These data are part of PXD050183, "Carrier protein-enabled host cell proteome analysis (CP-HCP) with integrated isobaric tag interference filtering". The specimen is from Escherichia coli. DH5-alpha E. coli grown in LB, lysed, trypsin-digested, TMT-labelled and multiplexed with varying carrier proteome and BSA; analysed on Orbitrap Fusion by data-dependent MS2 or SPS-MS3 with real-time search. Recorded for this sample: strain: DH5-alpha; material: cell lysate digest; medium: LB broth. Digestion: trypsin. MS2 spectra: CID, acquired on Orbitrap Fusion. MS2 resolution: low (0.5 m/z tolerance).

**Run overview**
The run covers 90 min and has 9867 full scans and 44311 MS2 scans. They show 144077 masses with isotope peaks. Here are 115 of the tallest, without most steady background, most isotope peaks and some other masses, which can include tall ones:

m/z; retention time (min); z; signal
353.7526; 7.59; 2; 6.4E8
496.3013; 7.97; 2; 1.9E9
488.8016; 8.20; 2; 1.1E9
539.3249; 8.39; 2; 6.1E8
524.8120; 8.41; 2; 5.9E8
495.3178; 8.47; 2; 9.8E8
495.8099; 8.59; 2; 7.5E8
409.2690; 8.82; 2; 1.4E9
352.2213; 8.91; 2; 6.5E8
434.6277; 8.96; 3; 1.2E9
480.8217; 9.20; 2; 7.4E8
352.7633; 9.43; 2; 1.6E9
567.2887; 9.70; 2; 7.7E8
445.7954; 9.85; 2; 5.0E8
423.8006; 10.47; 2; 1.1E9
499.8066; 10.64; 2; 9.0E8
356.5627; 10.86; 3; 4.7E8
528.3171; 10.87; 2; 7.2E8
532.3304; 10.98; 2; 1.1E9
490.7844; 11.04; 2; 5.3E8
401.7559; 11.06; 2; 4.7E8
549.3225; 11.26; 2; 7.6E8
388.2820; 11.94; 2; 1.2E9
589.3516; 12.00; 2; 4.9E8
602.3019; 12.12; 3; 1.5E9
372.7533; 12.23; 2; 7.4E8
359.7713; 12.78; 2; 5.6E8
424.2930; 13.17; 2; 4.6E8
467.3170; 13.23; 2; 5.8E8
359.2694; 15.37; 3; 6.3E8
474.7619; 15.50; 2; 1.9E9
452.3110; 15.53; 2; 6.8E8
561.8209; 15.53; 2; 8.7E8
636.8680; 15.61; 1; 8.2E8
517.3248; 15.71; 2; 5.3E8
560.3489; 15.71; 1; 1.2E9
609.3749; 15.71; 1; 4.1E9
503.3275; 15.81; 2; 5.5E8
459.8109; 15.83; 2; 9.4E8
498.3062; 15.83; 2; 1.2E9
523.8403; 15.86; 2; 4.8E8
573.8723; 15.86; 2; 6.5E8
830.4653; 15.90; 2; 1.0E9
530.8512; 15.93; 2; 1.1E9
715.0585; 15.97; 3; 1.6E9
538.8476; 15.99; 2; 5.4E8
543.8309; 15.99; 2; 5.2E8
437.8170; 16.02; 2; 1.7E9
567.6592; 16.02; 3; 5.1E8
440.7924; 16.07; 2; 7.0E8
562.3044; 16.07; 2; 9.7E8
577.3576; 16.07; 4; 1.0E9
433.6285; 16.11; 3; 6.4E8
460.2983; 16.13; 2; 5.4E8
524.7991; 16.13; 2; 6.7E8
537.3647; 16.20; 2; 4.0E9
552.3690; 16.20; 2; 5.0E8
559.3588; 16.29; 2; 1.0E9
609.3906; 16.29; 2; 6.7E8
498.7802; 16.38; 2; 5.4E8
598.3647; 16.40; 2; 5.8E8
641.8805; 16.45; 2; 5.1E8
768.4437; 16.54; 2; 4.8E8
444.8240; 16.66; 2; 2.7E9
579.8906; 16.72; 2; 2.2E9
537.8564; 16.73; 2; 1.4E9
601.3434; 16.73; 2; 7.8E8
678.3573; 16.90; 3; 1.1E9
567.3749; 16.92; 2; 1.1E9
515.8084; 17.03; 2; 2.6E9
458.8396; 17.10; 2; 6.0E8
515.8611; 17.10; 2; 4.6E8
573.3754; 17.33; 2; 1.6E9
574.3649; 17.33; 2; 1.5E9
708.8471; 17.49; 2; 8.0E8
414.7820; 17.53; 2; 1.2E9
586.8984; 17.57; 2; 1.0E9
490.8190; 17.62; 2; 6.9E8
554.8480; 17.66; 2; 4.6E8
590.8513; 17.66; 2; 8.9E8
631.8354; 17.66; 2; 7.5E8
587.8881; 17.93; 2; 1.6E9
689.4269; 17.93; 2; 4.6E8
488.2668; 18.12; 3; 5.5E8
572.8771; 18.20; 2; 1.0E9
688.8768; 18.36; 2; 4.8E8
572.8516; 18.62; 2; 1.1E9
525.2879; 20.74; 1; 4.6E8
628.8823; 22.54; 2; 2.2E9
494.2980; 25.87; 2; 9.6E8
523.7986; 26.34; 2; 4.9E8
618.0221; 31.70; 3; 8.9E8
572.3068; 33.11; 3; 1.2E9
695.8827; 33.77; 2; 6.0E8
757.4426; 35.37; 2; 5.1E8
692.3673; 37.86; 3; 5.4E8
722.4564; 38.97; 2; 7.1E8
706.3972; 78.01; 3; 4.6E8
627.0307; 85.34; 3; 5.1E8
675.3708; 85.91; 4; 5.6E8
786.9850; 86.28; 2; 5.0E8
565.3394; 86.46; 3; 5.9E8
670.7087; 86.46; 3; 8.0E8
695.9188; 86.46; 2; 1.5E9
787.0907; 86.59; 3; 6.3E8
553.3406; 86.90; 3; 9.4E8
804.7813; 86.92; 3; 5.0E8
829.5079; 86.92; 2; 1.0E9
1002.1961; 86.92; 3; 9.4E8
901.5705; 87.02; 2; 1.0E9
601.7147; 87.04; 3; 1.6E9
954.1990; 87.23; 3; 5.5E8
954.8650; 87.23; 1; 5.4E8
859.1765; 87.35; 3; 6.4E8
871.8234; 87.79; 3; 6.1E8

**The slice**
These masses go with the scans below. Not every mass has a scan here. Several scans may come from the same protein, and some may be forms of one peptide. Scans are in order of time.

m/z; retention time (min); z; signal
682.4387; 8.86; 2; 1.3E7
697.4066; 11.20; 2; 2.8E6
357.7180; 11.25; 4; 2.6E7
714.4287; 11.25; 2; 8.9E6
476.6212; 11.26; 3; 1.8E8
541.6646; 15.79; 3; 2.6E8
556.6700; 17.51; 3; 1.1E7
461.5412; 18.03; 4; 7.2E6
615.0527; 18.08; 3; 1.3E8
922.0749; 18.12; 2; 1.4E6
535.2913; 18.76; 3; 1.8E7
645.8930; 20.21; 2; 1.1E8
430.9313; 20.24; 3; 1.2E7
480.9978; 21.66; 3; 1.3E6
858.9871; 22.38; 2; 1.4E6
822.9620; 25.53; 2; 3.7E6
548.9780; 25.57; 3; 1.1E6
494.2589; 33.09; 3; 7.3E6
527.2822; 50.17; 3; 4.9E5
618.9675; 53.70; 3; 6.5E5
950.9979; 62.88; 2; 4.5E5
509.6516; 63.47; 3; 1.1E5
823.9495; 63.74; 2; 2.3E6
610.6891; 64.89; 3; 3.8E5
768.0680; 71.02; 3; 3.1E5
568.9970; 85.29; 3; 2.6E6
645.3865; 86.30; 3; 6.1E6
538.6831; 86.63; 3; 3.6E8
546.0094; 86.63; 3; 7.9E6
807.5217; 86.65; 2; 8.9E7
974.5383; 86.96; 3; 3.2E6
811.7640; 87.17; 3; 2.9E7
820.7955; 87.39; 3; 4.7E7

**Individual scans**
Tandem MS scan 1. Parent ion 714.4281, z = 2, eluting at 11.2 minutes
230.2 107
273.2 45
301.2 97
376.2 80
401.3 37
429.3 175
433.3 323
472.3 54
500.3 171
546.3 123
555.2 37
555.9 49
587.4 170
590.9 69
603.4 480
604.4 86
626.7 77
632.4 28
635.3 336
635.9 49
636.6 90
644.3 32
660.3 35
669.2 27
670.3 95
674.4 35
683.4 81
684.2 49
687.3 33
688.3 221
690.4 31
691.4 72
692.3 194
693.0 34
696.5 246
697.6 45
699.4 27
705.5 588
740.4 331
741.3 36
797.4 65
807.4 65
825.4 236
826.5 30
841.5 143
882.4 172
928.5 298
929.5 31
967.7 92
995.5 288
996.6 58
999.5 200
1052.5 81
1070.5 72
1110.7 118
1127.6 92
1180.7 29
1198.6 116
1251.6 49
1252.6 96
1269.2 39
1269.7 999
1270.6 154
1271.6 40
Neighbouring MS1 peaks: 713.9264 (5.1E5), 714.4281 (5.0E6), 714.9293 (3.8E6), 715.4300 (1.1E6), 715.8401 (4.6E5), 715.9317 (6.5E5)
Fragment matches: 376.2 y_1; 433.3 y_2; 546.3 y_3; 603.4 y_4; 740.4 y_5; 841.5 y_6; 928.5 y_7; 999.5 y_8; 1127.6 y_9; 301.2 b_1; 429.3 b_2; 500.3 b_3; 587.4 b_4; 688.3 b_5; 825.4 b_6; 882.4 b_7; 995.5 b_8; 1052.5 b_9; 555.2 y_9-H2O++; 670.3 b_5-H2O; 807.4 b_6-H2O; 273.2 a_1; 401.3 a_2; 472.3 a_3; 660.3 a_5; 797.4 a_6; 705.5 precursor-H2O++; 604.4 y_4 iso1; 741.3 y_5 iso1; 826.5 b_6 iso1; 929.5 y_7 iso1; 996.6 b_8 iso1
Hits:
  (tmt)-AQASTHGIGK(tmt) (confidence 99%)

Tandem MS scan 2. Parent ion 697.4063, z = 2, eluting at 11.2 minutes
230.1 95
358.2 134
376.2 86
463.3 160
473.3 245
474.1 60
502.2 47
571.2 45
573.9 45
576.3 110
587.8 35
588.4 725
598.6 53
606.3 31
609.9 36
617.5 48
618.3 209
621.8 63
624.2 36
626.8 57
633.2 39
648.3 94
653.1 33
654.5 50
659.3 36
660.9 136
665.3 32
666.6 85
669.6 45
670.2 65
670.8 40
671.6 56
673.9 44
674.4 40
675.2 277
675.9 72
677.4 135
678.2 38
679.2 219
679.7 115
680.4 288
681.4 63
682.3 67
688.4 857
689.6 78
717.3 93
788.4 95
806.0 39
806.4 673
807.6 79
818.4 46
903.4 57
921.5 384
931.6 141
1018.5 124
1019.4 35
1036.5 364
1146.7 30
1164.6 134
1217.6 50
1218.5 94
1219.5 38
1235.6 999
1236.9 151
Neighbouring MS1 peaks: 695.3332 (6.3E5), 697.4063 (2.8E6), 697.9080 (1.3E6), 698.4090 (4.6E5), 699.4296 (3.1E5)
Fragment matches: 376.2 y_1; 463.3 y_2; 576.3 y_3; 677.4 y_4; 806.4 y_5; 921.5 y_6; 1036.5 y_7; 358.2 b_1; 473.3 b_2; 588.4 b_3; 717.3 b_4; 818.4 b_5; 931.6 b_6; 1018.5 b_7; 788.4 y_5-H2O; 571.2 b_3-NH3; 688.4 precursor-H2O++; 474.1 b_2 iso1; 807.6 y_5 iso1; 1019.4 b_7 iso1
Hits:
  (tmt)-KDDETLSK(tmt) (confidence 70%)
  K(tmt)DDETLSK(tmt) (confidence 25%)

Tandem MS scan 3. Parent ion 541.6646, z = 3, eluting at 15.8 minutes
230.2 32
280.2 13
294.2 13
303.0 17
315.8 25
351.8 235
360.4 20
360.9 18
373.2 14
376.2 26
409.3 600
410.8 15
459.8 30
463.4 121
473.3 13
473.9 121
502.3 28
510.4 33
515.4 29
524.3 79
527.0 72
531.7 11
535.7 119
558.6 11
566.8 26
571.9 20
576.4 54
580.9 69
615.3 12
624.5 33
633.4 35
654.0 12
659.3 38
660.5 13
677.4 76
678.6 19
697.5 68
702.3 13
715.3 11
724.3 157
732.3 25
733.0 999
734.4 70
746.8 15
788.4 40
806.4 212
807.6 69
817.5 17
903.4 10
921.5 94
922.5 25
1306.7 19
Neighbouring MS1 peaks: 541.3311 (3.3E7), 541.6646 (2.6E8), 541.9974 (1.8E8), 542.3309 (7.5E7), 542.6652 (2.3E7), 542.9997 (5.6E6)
Fragment matches: 376.2 y_1; 463.4 y_2; 576.4 y_3; 677.4 y_4; 806.4 y_5; 921.5 y_6; 351.8 b_2++; 817.5 b_3; 409.3 b_3++; 473.9 b_4++; 524.3 b_5++; 580.9 b_6++; 624.5 b_7++; 659.3 y_4-H2O; 788.4 y_5-H2O; 515.4 b_5-H2O++; 571.9 b_6-H2O++; 535.7 precursor-H2O+++; 660.5 y_4-H2O iso1; 807.6 y_5 iso1; 922.5 y_6 iso1
Hits:
  (tmt)-K(tmt)DDETLSK(tmt) (confidence 99%)

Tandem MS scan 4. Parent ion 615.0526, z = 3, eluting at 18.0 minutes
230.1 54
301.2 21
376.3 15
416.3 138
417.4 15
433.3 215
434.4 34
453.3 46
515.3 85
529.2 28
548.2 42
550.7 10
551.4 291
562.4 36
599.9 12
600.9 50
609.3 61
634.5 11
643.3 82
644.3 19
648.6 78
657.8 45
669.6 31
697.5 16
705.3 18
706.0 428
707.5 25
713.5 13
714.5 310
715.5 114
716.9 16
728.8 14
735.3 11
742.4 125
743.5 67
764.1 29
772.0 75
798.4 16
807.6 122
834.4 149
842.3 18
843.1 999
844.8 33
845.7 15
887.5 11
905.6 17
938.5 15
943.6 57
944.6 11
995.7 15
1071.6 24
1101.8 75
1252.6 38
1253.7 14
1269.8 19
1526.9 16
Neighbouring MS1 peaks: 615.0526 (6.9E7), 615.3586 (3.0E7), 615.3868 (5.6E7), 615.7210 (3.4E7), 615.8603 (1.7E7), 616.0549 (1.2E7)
Fragment matches: 376.3 y_1; 433.3 y_2; 548.2 y_3; 905.6 y_4; 453.3 y_4++; 1101.8 y_6; 551.4 y_6++; 600.9 y_7++; 657.8 y_8++; 714.5 y_9++; 772.0 y_10++; 515.3 y_10+++; 301.2 b_1; 416.3 b_2; 529.2 b_3; 643.3 b_4; 742.4 b_5; 648.6 b_8++; 706.0 b_9++; 609.3 precursor-H2O+++; 417.4 b_2 iso1; 434.4 y_2 iso1; 644.3 b_4 iso1; 743.5 b_5 iso1
Hits:
  (tmt)-ADLNVPVK(tmt)DGK(tmt) (confidence 99%)

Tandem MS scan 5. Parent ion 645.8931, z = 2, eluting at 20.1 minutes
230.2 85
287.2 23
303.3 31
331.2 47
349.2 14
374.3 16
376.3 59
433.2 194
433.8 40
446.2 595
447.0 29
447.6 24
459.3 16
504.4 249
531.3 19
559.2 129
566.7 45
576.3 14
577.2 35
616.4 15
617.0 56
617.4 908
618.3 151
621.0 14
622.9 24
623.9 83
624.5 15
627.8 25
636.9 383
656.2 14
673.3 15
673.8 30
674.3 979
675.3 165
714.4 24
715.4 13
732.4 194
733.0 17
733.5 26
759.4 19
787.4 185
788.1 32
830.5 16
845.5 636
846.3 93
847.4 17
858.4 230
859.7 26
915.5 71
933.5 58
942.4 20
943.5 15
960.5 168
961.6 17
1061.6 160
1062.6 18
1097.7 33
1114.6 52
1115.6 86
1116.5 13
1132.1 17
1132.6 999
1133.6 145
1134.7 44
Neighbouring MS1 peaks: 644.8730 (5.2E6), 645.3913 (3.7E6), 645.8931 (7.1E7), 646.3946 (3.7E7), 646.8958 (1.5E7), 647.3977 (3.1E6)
Fragment matches: 376.3 y_1; 433.2 y_2; 504.4 y_3; 617.4 y_4; 732.4 y_5; 845.5 y_6; 960.5 y_7; 331.2 b_1; 446.2 b_2; 559.2 b_3; 674.3 b_4; 787.4 b_5; 858.4 b_6; 915.5 b_7; 714.4 y_5-H2O; 303.3 a_1; 636.9 precursor-H2O++; 618.3 y_4 iso1; 675.3 b_4 iso1; 846.3 y_6 iso1; 961.6 y_7 iso1
Hits:
  (tmt)-TDLDLAGK(tmt) (confidence 99%)

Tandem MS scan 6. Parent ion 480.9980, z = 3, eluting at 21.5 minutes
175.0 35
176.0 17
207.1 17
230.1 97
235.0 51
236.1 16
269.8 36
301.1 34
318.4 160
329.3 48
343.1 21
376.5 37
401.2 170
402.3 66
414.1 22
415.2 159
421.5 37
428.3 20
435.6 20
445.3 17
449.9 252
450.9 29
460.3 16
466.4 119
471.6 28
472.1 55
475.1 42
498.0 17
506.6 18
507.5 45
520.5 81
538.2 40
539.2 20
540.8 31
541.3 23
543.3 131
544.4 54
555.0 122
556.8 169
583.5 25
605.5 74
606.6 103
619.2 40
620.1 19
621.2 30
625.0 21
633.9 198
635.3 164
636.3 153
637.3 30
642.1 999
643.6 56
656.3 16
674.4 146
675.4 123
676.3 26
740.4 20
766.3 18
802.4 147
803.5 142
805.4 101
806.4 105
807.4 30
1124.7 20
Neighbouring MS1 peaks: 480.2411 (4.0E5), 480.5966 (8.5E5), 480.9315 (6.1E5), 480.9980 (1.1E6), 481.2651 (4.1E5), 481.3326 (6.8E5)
Fragment matches: 175.0 y_1; 543.3 y_5; 507.5 y_7++; 556.8 y_8++; 329.3 b_1; 541.3 b_3; 449.9 b_4++; 555.0 b_6++; 605.5 b_7++; 633.9 b_8++; 625.0 b_8-H2O++; 475.1 precursor-H2O+++; 544.4 y_5 iso1
Hits:
  (tmt)-VVLK(tmt)PITGR (confidence 99%)

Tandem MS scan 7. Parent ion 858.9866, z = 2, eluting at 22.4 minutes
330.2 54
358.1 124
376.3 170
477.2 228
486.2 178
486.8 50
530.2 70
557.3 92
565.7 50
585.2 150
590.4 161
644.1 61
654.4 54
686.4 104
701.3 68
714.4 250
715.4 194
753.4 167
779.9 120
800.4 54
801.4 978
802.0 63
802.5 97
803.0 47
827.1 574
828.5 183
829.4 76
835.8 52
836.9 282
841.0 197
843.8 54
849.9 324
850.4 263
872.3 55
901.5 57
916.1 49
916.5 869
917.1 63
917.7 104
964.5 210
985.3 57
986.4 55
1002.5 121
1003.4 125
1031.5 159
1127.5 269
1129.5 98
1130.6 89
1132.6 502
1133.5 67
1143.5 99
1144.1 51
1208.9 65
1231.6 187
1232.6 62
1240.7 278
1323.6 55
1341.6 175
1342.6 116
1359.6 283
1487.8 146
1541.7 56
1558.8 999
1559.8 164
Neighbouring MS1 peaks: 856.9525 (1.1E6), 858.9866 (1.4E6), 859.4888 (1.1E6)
Fragment matches: 376.3 y_1; 477.2 y_2; 590.4 y_3; 753.4 y_4; 916.5 y_5; 1031.5 y_6; 1132.6 y_7; 1231.6 y_8; 1359.6 y_9; 358.1 b_1; 486.2 b_2; 585.2 b_3; 686.4 b_4; 801.4 b_5; 964.5 b_6; 1127.5 b_7; 1240.7 b_8; 1341.6 b_9; 1323.6 b_9-H2O; 330.2 a_1; 557.3 a_3; 849.9 precursor-H2O++; 1133.5 y_7 iso1; 1232.6 y_8 iso1
Hits:
  (tmt)-QQVTDYYLTK(tmt) (confidence 99%)

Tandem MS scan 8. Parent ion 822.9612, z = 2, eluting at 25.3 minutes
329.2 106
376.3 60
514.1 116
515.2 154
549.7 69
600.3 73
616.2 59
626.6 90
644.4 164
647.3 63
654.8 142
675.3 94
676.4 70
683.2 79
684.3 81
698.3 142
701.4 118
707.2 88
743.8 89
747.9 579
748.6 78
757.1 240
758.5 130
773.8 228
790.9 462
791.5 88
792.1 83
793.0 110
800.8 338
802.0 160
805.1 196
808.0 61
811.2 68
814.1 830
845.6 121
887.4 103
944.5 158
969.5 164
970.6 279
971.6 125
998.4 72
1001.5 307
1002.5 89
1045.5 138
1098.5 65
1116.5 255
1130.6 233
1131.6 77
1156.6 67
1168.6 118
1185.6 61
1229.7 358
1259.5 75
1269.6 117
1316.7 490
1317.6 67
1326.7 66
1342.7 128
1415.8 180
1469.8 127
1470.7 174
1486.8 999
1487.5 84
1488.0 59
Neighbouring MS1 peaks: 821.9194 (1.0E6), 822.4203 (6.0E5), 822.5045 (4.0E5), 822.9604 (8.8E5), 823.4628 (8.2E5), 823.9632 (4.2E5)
Fragment matches: 600.3 y_5; 701.4 y_6; 800.8 y_7; 887.4 y_8; 1001.5 y_9; 1130.6 y_10; 1259.5 y_11; 1316.7 y_12; 329.2 b_1; 515.2 b_3; 644.4 b_4; 758.5 b_5; 845.6 b_6; 944.5 b_7; 1045.5 b_8; 1116.5 b_9; 1229.7 b_10; 1342.7 b_11; 1470.7 b_12; 683.2 y_6-H2O; 684.3 y_6-NH3; 1098.5 b_9-H2O; 616.2 a_4; 814.1 precursor-H2O++; 802.0 y_7 iso1; 1002.5 y_9 iso1; 1131.6 y_10 iso1; 1317.6 y_12 iso1
Hits:
  (tmt)-VGEENSVTAIIQR (confidence 99%)

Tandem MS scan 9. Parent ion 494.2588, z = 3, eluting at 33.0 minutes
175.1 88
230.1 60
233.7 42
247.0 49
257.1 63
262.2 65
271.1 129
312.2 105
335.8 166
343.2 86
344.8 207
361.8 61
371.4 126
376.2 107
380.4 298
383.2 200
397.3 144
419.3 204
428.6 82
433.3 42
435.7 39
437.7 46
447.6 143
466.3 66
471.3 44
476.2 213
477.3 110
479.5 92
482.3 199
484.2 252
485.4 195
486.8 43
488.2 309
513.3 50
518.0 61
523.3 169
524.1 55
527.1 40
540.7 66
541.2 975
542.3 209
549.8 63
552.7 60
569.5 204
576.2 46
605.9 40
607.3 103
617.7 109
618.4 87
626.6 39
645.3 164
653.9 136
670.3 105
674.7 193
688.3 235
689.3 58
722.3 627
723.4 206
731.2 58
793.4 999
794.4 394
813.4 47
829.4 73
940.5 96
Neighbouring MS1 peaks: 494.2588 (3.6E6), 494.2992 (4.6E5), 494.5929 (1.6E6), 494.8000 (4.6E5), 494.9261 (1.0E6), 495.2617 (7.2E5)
Fragment matches: 175.1 y_1; 312.2 y_2; 383.2 y_3; 484.2 y_4; 541.2 y_5; 271.1 y_5++; 688.3 y_6; 344.8 y_6++; 380.4 y_7++; 437.7 y_8++; 552.7 y_10++; 476.2 b_2; 607.3 b_3; 722.3 b_4; 793.4 b_5; 397.3 b_5++; 940.5 b_6; 549.8 b_8++; 653.9 b_10++; 466.3 y_4-H2O; 523.3 y_5-H2O; 262.2 y_5-H2O++; 670.3 y_6-H2O; 428.6 y_8-H2O++; 540.7 b_8-H2O++; 576.2 b_9-H2O++; 335.8 y_6-H2O++ or y_9+++; 488.2 precursor-H2O+++; 524.1 y_5-H2O iso1; 542.3 y_5 iso1; 689.3 y_6 iso1; 723.4 b_4 iso1; 794.4 b_5 iso1
Hits:
  (tmt)-FVMDAFGTAHR (confidence 99%)

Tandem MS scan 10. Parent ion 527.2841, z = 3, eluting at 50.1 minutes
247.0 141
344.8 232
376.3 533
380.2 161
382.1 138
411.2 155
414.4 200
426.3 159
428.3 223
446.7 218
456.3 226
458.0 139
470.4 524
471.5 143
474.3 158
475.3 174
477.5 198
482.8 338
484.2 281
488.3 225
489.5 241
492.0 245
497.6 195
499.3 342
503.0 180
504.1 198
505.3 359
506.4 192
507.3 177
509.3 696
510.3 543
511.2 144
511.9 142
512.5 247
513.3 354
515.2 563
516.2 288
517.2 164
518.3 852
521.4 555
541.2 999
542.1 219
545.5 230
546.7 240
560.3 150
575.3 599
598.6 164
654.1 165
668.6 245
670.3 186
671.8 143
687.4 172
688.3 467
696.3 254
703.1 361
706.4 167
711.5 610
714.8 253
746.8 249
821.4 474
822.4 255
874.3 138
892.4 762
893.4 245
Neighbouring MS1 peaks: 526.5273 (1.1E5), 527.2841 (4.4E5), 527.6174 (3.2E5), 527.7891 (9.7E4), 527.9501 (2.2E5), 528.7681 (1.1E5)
Against scan 9, this peptide measures about 99.08 Da heavier. Recurring here: that scan's y_4, y_5, y_6, y_6++ and y_7++. Moved by the same mass, divided by the ion's charge: scan 9's b_2 to 575.3 (b_3 here), b_3 to 706.4 (b_4 here), b_4 to 821.4 (b_5 here), b_5 to 892.4 (b_6 here), b_5++ to 446.7 (b_6++ here).
Fragment matches: 484.2 y_4; 541.2 y_5; 688.3 y_6; 344.8 y_6++; 380.2 y_7++; 874.3 y_8; 575.3 b_3; 706.4 b_4; 821.4 b_5; 892.4 b_6; 446.7 b_6++; 521.4 precursor-H2O+++; 542.1 y_5 iso1; 822.4 b_5 iso1; 893.4 b_6 iso1
Hits:
  (tmt)-VFVMDAFGTAHR (confidence 99%)

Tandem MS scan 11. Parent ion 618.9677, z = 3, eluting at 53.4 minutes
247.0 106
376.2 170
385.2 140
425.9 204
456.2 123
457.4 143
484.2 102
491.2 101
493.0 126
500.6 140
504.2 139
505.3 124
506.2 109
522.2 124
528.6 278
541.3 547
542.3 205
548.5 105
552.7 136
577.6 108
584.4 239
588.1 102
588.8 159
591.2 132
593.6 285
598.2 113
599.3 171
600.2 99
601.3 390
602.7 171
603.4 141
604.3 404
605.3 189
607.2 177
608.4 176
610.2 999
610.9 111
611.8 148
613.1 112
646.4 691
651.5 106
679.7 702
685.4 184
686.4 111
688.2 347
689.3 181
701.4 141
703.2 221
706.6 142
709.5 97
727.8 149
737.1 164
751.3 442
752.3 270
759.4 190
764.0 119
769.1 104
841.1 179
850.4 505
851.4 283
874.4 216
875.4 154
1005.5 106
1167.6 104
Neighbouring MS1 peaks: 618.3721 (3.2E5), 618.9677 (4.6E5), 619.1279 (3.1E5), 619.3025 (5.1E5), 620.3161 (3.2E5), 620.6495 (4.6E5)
Compared with scan 10, this peptide measures about 275.05 Da heavier. Recurring here: that scan's y_4, y_5, y_6 and y_8. Shifted by that mass, divided by the ion's charge: that scan's b_3 to 850.4 (b_5 here), b_6 to 1167.6 (b_8 here), b_6++ to 584.4 (b_8++ here).
Fragment matches: 484.2 y_4; 541.3 y_5; 688.2 y_6; 759.4 y_7; 874.4 y_8; 1005.5 y_9; 552.7 y_10++; 604.3 b_3; 751.3 b_4; 850.4 b_5; 1167.6 b_8; 584.4 b_8++; 737.1 b_11++; 841.1 b_13++; 727.8 b_11-H2O++; 613.1 precursor-H2O+++; 542.3 y_5 iso1; 605.3 b_3 iso1; 689.3 y_6 iso1; 752.3 b_4 iso1; 851.4 b_5 iso1; 875.4 y_8 iso1
Hits:
  (tmt)-C(cam)DVFVMDAFGTAHR (confidence 99%)

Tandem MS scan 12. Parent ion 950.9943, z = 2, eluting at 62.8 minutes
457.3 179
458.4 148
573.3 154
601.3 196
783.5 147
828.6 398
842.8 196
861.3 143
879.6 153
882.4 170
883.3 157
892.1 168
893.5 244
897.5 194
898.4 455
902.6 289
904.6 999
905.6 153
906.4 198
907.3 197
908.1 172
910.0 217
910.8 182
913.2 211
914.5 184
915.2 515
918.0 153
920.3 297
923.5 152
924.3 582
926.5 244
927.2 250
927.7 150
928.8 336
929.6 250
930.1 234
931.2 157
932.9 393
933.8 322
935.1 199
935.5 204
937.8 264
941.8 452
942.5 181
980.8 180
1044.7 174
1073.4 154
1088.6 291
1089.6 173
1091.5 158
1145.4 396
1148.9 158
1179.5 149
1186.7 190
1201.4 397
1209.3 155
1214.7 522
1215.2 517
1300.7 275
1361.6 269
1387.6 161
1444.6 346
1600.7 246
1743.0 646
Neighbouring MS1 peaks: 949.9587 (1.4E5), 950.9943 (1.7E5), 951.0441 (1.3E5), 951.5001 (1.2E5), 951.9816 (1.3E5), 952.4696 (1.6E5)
Fragment matches: 1073.4 y_9; 1201.4 y_10; 1300.7 y_11; 1387.6 y_12; 1444.6 y_13; 1600.7 y_15; 457.3 b_3; 601.3 b_5; 828.6 b_7; 1088.6 b_9; 1145.4 b_10; 1361.6 b_12; 923.5 b_8-H2O; 1214.7 b_11-H2O; 573.3 a_5; 941.8 precursor-H2O++; 1089.6 b_9 iso1
Hits:
  (tmt)-AGVGSVQLFGSEYAMR (confidence 99%)

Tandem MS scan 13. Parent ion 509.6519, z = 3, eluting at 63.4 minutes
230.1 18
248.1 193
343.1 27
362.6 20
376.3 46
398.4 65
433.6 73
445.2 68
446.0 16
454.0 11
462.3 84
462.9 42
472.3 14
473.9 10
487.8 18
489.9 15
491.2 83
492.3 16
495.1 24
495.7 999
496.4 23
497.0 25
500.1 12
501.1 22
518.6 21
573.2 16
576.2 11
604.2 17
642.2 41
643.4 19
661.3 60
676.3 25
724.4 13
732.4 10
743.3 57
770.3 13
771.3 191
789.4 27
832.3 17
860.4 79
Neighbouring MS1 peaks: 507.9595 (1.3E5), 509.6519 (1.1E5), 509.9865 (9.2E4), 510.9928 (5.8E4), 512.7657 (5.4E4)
Fragment matches: 376.3 y_1; 491.2 y_2; 661.3 y_4; 362.6 b_5++; 398.4 b_6++; 433.6 b_7++; 462.3 b_8++; 492.3 y_2 iso1
Hits:
  (tmt)-NPLGLAAGLDK(tmt) (confidence 90%)

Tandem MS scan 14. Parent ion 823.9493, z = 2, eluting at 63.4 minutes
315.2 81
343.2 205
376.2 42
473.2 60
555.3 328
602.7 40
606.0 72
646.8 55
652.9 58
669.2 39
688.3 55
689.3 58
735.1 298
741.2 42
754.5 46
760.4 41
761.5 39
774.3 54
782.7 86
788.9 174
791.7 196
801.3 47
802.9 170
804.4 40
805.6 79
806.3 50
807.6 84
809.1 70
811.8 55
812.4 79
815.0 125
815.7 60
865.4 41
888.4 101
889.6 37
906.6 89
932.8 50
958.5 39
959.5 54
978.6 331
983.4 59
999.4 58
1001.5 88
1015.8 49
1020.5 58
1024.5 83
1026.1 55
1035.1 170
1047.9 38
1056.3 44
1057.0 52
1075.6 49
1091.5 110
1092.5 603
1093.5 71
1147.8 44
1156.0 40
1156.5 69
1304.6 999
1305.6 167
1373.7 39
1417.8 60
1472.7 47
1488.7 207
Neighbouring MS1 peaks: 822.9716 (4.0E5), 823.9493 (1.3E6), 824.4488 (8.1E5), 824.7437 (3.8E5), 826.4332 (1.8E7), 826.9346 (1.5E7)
Fragment matches: 376.2 y_5++; 865.4 y_6; 978.6 y_7; 1092.5 y_8; 1304.6 y_10; 652.9 y_10++; 343.2 b_1; 555.3 b_3; 669.2 b_4; 782.7 b_5; 1024.5 b_7; 1373.7 b_9; 1472.7 b_10; 1075.6 y_8-NH3; 315.2 a_1; 754.5 a_5; 815.0 precursor-H2O++; 1093.5 y_8 iso1; 1305.6 y_10 iso1
Hits:
  (tmt)-LPDNINQWYVR (confidence 99%)

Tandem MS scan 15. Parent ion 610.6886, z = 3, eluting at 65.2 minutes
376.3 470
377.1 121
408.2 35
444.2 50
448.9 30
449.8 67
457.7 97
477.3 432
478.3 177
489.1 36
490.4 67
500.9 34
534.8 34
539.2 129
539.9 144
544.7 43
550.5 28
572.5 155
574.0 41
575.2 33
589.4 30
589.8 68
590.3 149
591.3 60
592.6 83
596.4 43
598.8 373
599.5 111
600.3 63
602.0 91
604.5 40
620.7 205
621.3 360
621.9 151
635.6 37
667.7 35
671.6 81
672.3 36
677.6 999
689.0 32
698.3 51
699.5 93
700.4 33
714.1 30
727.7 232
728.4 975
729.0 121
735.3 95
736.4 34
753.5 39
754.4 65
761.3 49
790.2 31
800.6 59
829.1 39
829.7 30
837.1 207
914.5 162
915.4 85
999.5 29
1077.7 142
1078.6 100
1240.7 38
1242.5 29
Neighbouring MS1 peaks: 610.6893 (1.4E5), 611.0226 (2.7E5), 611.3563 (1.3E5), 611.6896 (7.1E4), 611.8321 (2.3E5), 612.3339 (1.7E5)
Relative to scan 7, the neutral mass is about 113.09 Da heavier. Shared peaks include scan 7's y_1, y_2, y_3 and y_4. Moved by the same mass: that scan's b_2 to 599.5 (b_3 here), b_3 to 698.3 (b_4 here), b_5 to 914.5 (b_6 here), b_6 to 1077.7 (b_7 here), b_7 to 1240.7 (b_8 here).
Fragment matches: 376.3 y_1; 477.3 y_2; 590.3 y_3; 753.5 y_4; 599.5 b_3; 698.3 b_4; 914.5 b_6; 457.7 b_6++; 1077.7 b_7; 539.2 b_7++; 1240.7 b_8; 621.3 b_8++; 677.6 b_9++; 728.4 b_10++; 572.5 y_3-H2O; 671.6 y_9-H2O++; 735.3 y_10-H2O++ or y_4-H2O; 377.1 y_1 iso1; 478.3 y_2 iso1; 591.3 y_3 iso1; 915.4 b_6 iso1; 1078.6 b_7 iso1
Hits:
  (tmt)-LQQVTDYYLTK(tmt) (confidence 99%)

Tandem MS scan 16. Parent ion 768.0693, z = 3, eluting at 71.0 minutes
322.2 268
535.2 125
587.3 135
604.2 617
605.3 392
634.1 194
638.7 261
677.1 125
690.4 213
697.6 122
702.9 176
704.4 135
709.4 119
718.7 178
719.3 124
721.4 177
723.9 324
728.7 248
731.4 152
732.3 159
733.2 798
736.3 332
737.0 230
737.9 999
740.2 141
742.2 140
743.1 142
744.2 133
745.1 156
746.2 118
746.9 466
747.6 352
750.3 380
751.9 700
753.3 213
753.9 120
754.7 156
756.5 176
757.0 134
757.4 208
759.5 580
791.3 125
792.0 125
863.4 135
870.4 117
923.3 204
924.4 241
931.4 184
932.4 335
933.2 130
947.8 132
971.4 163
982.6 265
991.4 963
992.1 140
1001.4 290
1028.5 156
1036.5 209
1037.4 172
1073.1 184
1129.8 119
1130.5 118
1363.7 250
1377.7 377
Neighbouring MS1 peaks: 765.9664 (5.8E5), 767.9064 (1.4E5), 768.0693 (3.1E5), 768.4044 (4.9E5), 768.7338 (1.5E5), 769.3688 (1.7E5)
Fragment matches: 322.2 y_2; 721.4 y_6; 923.3 y_8; 1036.5 y_9; 587.3 y_10++; 731.4 b_5; 1028.5 b_8; 1129.8 b_9; 634.1 b_10++; 690.4 b_11++; 791.3 b_13++; 991.4 b_17++; 704.4 y_6-NH3; 1037.4 y_9 iso1
Hits:
  (tmt)-GQGMQILATHLSDNAVDFR (confidence 90%)

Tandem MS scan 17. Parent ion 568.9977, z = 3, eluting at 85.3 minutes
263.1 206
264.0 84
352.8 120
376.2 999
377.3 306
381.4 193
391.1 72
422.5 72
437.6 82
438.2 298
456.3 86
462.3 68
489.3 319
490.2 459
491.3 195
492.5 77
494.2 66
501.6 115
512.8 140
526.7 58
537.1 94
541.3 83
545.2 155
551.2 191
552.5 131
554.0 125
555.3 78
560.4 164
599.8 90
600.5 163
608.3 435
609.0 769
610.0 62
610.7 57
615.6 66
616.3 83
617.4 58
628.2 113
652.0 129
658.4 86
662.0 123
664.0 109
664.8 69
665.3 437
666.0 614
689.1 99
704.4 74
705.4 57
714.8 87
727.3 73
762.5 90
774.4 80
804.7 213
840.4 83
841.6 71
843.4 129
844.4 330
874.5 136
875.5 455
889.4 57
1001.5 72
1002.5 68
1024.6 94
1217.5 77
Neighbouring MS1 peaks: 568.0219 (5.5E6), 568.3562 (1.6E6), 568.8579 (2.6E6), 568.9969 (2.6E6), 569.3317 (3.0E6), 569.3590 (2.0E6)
Fragment matches: 376.2 y_1; 489.3 y_2; 704.4 y_4; 352.8 y_4++; 608.3 y_9++; 658.4 y_10++; 714.8 y_11++; 391.1 b_3; 490.2 b_4; 1001.5 b_9; 501.6 b_9++; 545.2 b_10++; 609.0 b_11++; 665.3 b_12++; 762.5 y_12-H2O++; 462.3 a_4; 377.3 y_1 iso1; 491.3 b_4 iso1
Hits:
  YNLVPSDVISQIK(tmt) (confidence 99%)

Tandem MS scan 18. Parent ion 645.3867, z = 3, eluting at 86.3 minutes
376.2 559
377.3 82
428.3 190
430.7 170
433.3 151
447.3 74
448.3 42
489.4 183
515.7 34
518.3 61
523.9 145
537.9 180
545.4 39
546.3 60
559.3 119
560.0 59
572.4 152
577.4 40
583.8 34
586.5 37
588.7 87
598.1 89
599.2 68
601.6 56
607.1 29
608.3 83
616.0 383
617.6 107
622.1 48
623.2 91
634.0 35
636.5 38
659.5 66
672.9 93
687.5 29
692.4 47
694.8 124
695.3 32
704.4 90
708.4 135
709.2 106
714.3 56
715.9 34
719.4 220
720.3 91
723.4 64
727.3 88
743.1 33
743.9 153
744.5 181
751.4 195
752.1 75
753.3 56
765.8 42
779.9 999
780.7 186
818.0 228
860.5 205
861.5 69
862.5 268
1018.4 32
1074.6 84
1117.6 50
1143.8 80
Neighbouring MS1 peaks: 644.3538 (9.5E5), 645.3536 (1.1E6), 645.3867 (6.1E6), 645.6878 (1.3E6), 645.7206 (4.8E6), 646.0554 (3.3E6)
Against scan 17, this peptide measures about 229.17 Da heavier. Shared peaks include that scan's y_1, y_2, y_4 and y_9++. Moved by the same mass, divided by the ion's charge: scan 17's b_4 to 719.4, b_9++ to 616.0, b_10++ to 659.5, b_11++ to 723.4, b_12++ to 779.9.
Fragment matches: 376.2 y_1; 489.4 y_2; 617.6 y_3; 704.4 y_4; 608.3 y_9++; 719.4 b_4; 1018.4 b_7; 1117.6 b_8; 559.3 b_8++; 616.0 b_9++; 659.5 b_10++; 723.4 b_11++; 779.9 b_12++; 687.5 y_4-NH3; 377.3 y_1 iso1; 720.3 b_4 iso1
Hits:
  (tmt)-YNLVPSDVISQIK(tmt) (confidence 99%)

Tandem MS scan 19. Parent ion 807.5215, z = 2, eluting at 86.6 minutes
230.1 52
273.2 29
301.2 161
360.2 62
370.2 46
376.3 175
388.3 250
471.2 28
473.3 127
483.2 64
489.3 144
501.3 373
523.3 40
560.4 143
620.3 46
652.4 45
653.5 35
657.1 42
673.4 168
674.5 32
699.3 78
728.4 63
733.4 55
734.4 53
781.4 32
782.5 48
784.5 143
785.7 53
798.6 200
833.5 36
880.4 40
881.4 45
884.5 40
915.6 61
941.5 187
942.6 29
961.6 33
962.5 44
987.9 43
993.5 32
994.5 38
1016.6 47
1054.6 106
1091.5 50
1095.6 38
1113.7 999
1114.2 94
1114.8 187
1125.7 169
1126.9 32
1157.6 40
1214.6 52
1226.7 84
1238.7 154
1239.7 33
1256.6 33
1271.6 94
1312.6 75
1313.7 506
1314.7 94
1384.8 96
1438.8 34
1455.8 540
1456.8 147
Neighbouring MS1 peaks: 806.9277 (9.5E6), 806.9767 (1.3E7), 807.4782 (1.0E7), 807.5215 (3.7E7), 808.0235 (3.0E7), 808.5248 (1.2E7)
Fragment matches: 376.3 y_1; 489.3 y_2; 560.4 y_3; 673.4 y_4; 915.6 y_6; 1016.6 y_7; 1113.7 y_8; 1226.7 y_9; 1313.7 y_10; 301.2 b_1; 388.3 b_2; 501.3 b_3; 699.3 b_5; 941.5 b_7; 1054.6 b_8; 1125.7 b_9; 1238.7 b_10; 1095.6 y_8-H2O; 370.2 b_2-H2O; 483.2 b_3-H2O; 273.2 a_1; 360.2 a_2; 473.3 a_3; 784.5 y_5-H2O or a_6; 798.6 precursor-H2O++; 674.5 y_4 iso1; 942.6 b_7 iso1; 1239.7 b_10 iso1; 1314.7 y_10 iso1
Hits:
  (tmt)-ASLPTIELALK(tmt) (confidence 99%)

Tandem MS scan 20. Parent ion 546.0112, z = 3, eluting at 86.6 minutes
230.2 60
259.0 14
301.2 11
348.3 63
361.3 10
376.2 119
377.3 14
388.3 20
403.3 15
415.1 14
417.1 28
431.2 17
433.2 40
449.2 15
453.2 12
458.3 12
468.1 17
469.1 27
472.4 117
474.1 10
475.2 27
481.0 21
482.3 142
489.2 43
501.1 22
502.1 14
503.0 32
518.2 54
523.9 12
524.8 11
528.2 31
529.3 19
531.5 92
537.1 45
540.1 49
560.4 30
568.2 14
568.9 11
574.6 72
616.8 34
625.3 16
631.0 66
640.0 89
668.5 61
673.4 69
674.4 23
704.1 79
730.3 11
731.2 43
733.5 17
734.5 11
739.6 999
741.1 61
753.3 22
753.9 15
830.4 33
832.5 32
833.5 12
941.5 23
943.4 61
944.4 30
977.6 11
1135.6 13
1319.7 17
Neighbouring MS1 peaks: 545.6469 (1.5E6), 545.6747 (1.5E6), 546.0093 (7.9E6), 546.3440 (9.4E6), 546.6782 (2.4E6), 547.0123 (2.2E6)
Against scan 19, this peptide measures about 21.98 Da heavier. The peaks in common include scan 19's b_2, b_3, y_1, y_2, y_3 and y_4. Moved by the same mass: scan 19's y_8 to 1135.6.
Fragment matches: 376.2 y_1; 489.2 y_2; 560.4 y_3; 673.4 y_4; 469.1 y_6++; 1135.6 y_8; 668.5 y_10++; 388.3 b_2; 501.1 b_3; 482.3 b_7++; 631.0 b_10++; 472.4 y_2-NH3; 540.1 precursor-H2O+++; 377.3 y_1 iso1; 674.4 y_4 iso1
Hits:
  (tmt)-ASLPTIELALK(tmt), carrying a sodium ion in place of a proton (+21.982 Da) at an undetermined site (confidence 90%)

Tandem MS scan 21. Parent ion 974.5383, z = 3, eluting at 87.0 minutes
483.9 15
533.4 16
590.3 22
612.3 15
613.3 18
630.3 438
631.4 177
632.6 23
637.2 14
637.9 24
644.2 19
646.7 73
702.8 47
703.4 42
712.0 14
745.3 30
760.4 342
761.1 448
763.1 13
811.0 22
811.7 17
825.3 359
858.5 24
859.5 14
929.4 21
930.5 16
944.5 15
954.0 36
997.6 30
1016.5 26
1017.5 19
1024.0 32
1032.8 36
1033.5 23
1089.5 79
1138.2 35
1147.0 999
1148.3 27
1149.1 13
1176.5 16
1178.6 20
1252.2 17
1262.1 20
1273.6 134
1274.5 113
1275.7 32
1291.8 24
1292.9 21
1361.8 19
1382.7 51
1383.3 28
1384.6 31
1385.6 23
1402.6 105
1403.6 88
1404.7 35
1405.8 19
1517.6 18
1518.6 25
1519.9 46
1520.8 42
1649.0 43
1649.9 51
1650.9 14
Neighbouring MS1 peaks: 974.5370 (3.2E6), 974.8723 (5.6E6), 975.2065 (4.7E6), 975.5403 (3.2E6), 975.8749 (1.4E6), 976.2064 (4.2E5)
Fragment matches: 630.3 y_6; 745.3 y_7; 858.5 y_8; 929.4 y_9; 1016.5 y_10; 1176.5 y_11; 1273.6 y_12; 1402.6 y_13; 1517.6 y_14; 1178.6 b_9; 1291.8 b_10; 702.8 b_11++; 1519.9 b_12; 760.4 b_12++; 1649.0 b_13; 825.3 b_13++; 1032.8 b_17++; 1147.0 b_19++; 1384.6 y_13-H2O; 631.4 y_6 iso1; 859.5 y_8 iso1; 1017.5 y_10 iso1; 1274.5 y_12 iso1; 1292.9 b_10 iso1; 1403.6 y_13 iso1; 1520.8 b_12 iso1; 1649.9 b_13 iso1
Hits:
  (tmt)-GIAIRPEVLLLDEPC(cam)SALDPISTGR (confidence 99%)

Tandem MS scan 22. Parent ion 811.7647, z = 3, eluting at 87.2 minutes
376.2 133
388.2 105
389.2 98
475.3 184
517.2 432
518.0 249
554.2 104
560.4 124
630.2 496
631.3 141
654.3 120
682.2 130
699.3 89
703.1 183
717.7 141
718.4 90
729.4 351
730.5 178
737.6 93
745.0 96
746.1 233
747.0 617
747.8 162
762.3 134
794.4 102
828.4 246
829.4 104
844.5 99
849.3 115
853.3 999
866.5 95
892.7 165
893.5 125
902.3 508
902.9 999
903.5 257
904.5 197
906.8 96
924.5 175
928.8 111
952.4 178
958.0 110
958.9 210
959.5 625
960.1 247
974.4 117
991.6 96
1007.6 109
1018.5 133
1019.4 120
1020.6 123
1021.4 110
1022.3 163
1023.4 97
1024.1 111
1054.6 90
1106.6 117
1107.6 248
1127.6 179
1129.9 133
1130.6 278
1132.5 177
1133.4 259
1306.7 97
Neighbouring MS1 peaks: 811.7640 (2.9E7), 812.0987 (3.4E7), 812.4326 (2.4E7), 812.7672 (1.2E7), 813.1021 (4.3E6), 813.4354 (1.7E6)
Fragment matches: 388.2 y_3; 517.2 y_4; 630.2 y_5; 729.4 y_6; 828.4 y_7; 1127.6 y_10; 849.3 y_16++; 906.8 y_17++; 1007.6 b_7; 1106.6 b_8; 1306.7 b_10; 682.2 b_11++; 747.0 b_12++; 853.3 b_14++; 902.9 b_15++; 959.5 b_16++; 924.5 y_8-NH3; 631.3 y_5 iso1; 730.5 y_6 iso1; 829.4 y_7 iso1
Hits:
  (tmt)-DYLDGVDVAEGELVVLENVR (confidence 99%)

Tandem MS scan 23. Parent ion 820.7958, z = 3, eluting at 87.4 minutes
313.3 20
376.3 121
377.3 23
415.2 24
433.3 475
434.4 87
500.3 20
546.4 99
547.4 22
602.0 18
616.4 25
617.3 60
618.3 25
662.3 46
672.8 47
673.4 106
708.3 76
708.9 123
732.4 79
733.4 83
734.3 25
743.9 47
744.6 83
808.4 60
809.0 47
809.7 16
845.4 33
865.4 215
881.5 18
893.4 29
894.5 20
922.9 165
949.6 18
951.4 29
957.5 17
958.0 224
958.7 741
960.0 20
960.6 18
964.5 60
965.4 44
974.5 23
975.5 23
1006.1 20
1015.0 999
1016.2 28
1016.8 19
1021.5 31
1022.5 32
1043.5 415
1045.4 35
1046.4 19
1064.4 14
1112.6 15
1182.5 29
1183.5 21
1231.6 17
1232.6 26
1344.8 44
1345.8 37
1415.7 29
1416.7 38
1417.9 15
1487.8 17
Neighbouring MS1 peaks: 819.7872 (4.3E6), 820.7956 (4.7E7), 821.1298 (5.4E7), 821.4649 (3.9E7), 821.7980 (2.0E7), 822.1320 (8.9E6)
Fragment matches: 376.3 y_1; 433.3 y_2; 546.4 y_3; 617.3 y_4; 732.4 y_5; 845.4 y_6; 974.5 y_7; 1045.4 y_8; 662.3 b_4; 733.4 b_5; 893.4 b_6; 964.5 b_7; 1021.5 b_8; 1231.6 b_10; 616.4 b_10++; 1344.8 b_11; 672.8 b_11++; 1415.7 b_12; 708.3 b_12++; 743.9 b_13++; 808.4 b_14++; 922.9 b_16++; 958.0 b_17++; 1015.0 b_18++; 1043.5 b_19++; 415.2 y_2-H2O; 865.4 a_6 or b_15++; 434.4 y_2 iso1; 547.4 y_3 iso1; 618.3 y_4 iso1; 734.3 b_5 iso1; 894.5 b_6 iso1; 965.4 b_7 iso1; 1046.4 y_8 iso1; 1345.8 b_11 iso1
Hits:
  (tmt)-FADVAC(cam)AGPLLAAELDALGK(tmt) (confidence 99%)

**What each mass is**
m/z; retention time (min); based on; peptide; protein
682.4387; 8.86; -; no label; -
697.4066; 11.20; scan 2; (tmt)-KDDETLSK(tmt) (site uncertain); pgk
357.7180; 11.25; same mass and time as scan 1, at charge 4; (tmt)-AQASTHGIGK(tmt); pgk
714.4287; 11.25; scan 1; (tmt)-AQASTHGIGK(tmt); pgk
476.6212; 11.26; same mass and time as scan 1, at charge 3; (tmt)-AQASTHGIGK(tmt); pgk
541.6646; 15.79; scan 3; (tmt)-K(tmt)DDETLSK(tmt); pgk
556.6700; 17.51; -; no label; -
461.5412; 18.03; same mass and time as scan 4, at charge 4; (tmt)-ADLNVPVK(tmt)DGK(tmt); pgk
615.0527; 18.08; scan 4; (tmt)-ADLNVPVK(tmt)DGK(tmt); pgk
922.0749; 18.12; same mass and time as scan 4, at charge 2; (tmt)-ADLNVPVK(tmt)DGK(tmt); pgk
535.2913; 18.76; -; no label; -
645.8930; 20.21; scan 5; (tmt)-TDLDLAGK(tmt); pgk
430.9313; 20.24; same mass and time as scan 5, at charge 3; (tmt)-TDLDLAGK(tmt); pgk
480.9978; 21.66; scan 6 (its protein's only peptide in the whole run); (tmt)-VVLK(tmt)PITGR; rluA (rests on one peptide)
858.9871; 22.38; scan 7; (tmt)-QQVTDYYLTK(tmt); mdtF
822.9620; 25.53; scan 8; (tmt)-VGEENSVTAIIQR; mdtF
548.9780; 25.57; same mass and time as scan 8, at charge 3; (tmt)-VGEENSVTAIIQR; mdtF
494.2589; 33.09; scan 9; (tmt)-FVMDAFGTAHR; pgk
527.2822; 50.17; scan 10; (tmt)-VFVMDAFGTAHR; pgk
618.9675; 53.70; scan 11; (tmt)-C(cam)DVFVMDAFGTAHR; pgk
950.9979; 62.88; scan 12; (tmt)-AGVGSVQLFGSEYAMR; mdtF
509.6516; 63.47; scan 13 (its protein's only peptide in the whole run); (tmt)-NPLGLAAGLDK(tmt); pyrD (rests on one peptide)
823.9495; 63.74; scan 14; (tmt)-LPDNINQWYVR; mdtF
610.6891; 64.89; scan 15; (tmt)-LQQVTDYYLTK(tmt); mdtF
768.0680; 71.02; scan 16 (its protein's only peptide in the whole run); (tmt)-GQGMQILATHLSDNAVDFR; trmH (rests on one peptide)
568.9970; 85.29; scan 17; YNLVPSDVISQIK(tmt); mdtF
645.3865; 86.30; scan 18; (tmt)-YNLVPSDVISQIK(tmt); mdtF
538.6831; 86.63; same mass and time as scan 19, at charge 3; (tmt)-ASLPTIELALK(tmt); pgk
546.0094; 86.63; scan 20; (tmt)-ASLPTIELALK(tmt) with a sodium ion in place of a proton (+21.982 Da); the site is not settled; pgk
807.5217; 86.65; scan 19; (tmt)-ASLPTIELALK(tmt); pgk
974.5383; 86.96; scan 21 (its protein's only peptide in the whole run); (tmt)-GIAIRPEVLLLDEPC(cam)SALDPISTGR; pstB (rests on one peptide)
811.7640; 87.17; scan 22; (tmt)-DYLDGVDVAEGELVVLENVR; pgk
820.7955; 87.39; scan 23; (tmt)-FADVAC(cam)AGPLLAAELDALGK(tmt); pgk

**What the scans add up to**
- Scans 1, 2, 3, 4, 5, 9, 10, 11, 19, 20, 22 and 23: 10 peptides of Phosphoglycerate kinase (pgk, P0A799). These scans cover residues 7-14, 20-30, 39-49, 94-113, 120-127 and 133-176 of its 387 residues.
- Scans 7, 8, 12, 14, 15, 17 and 18: 6 peptides of Multidrug resistance protein MdtF (mdtF, Q8X3J5). These scans cover residues 170-185, 196-208, 589-599, 636-648 and 780-790 of its 1037 residues.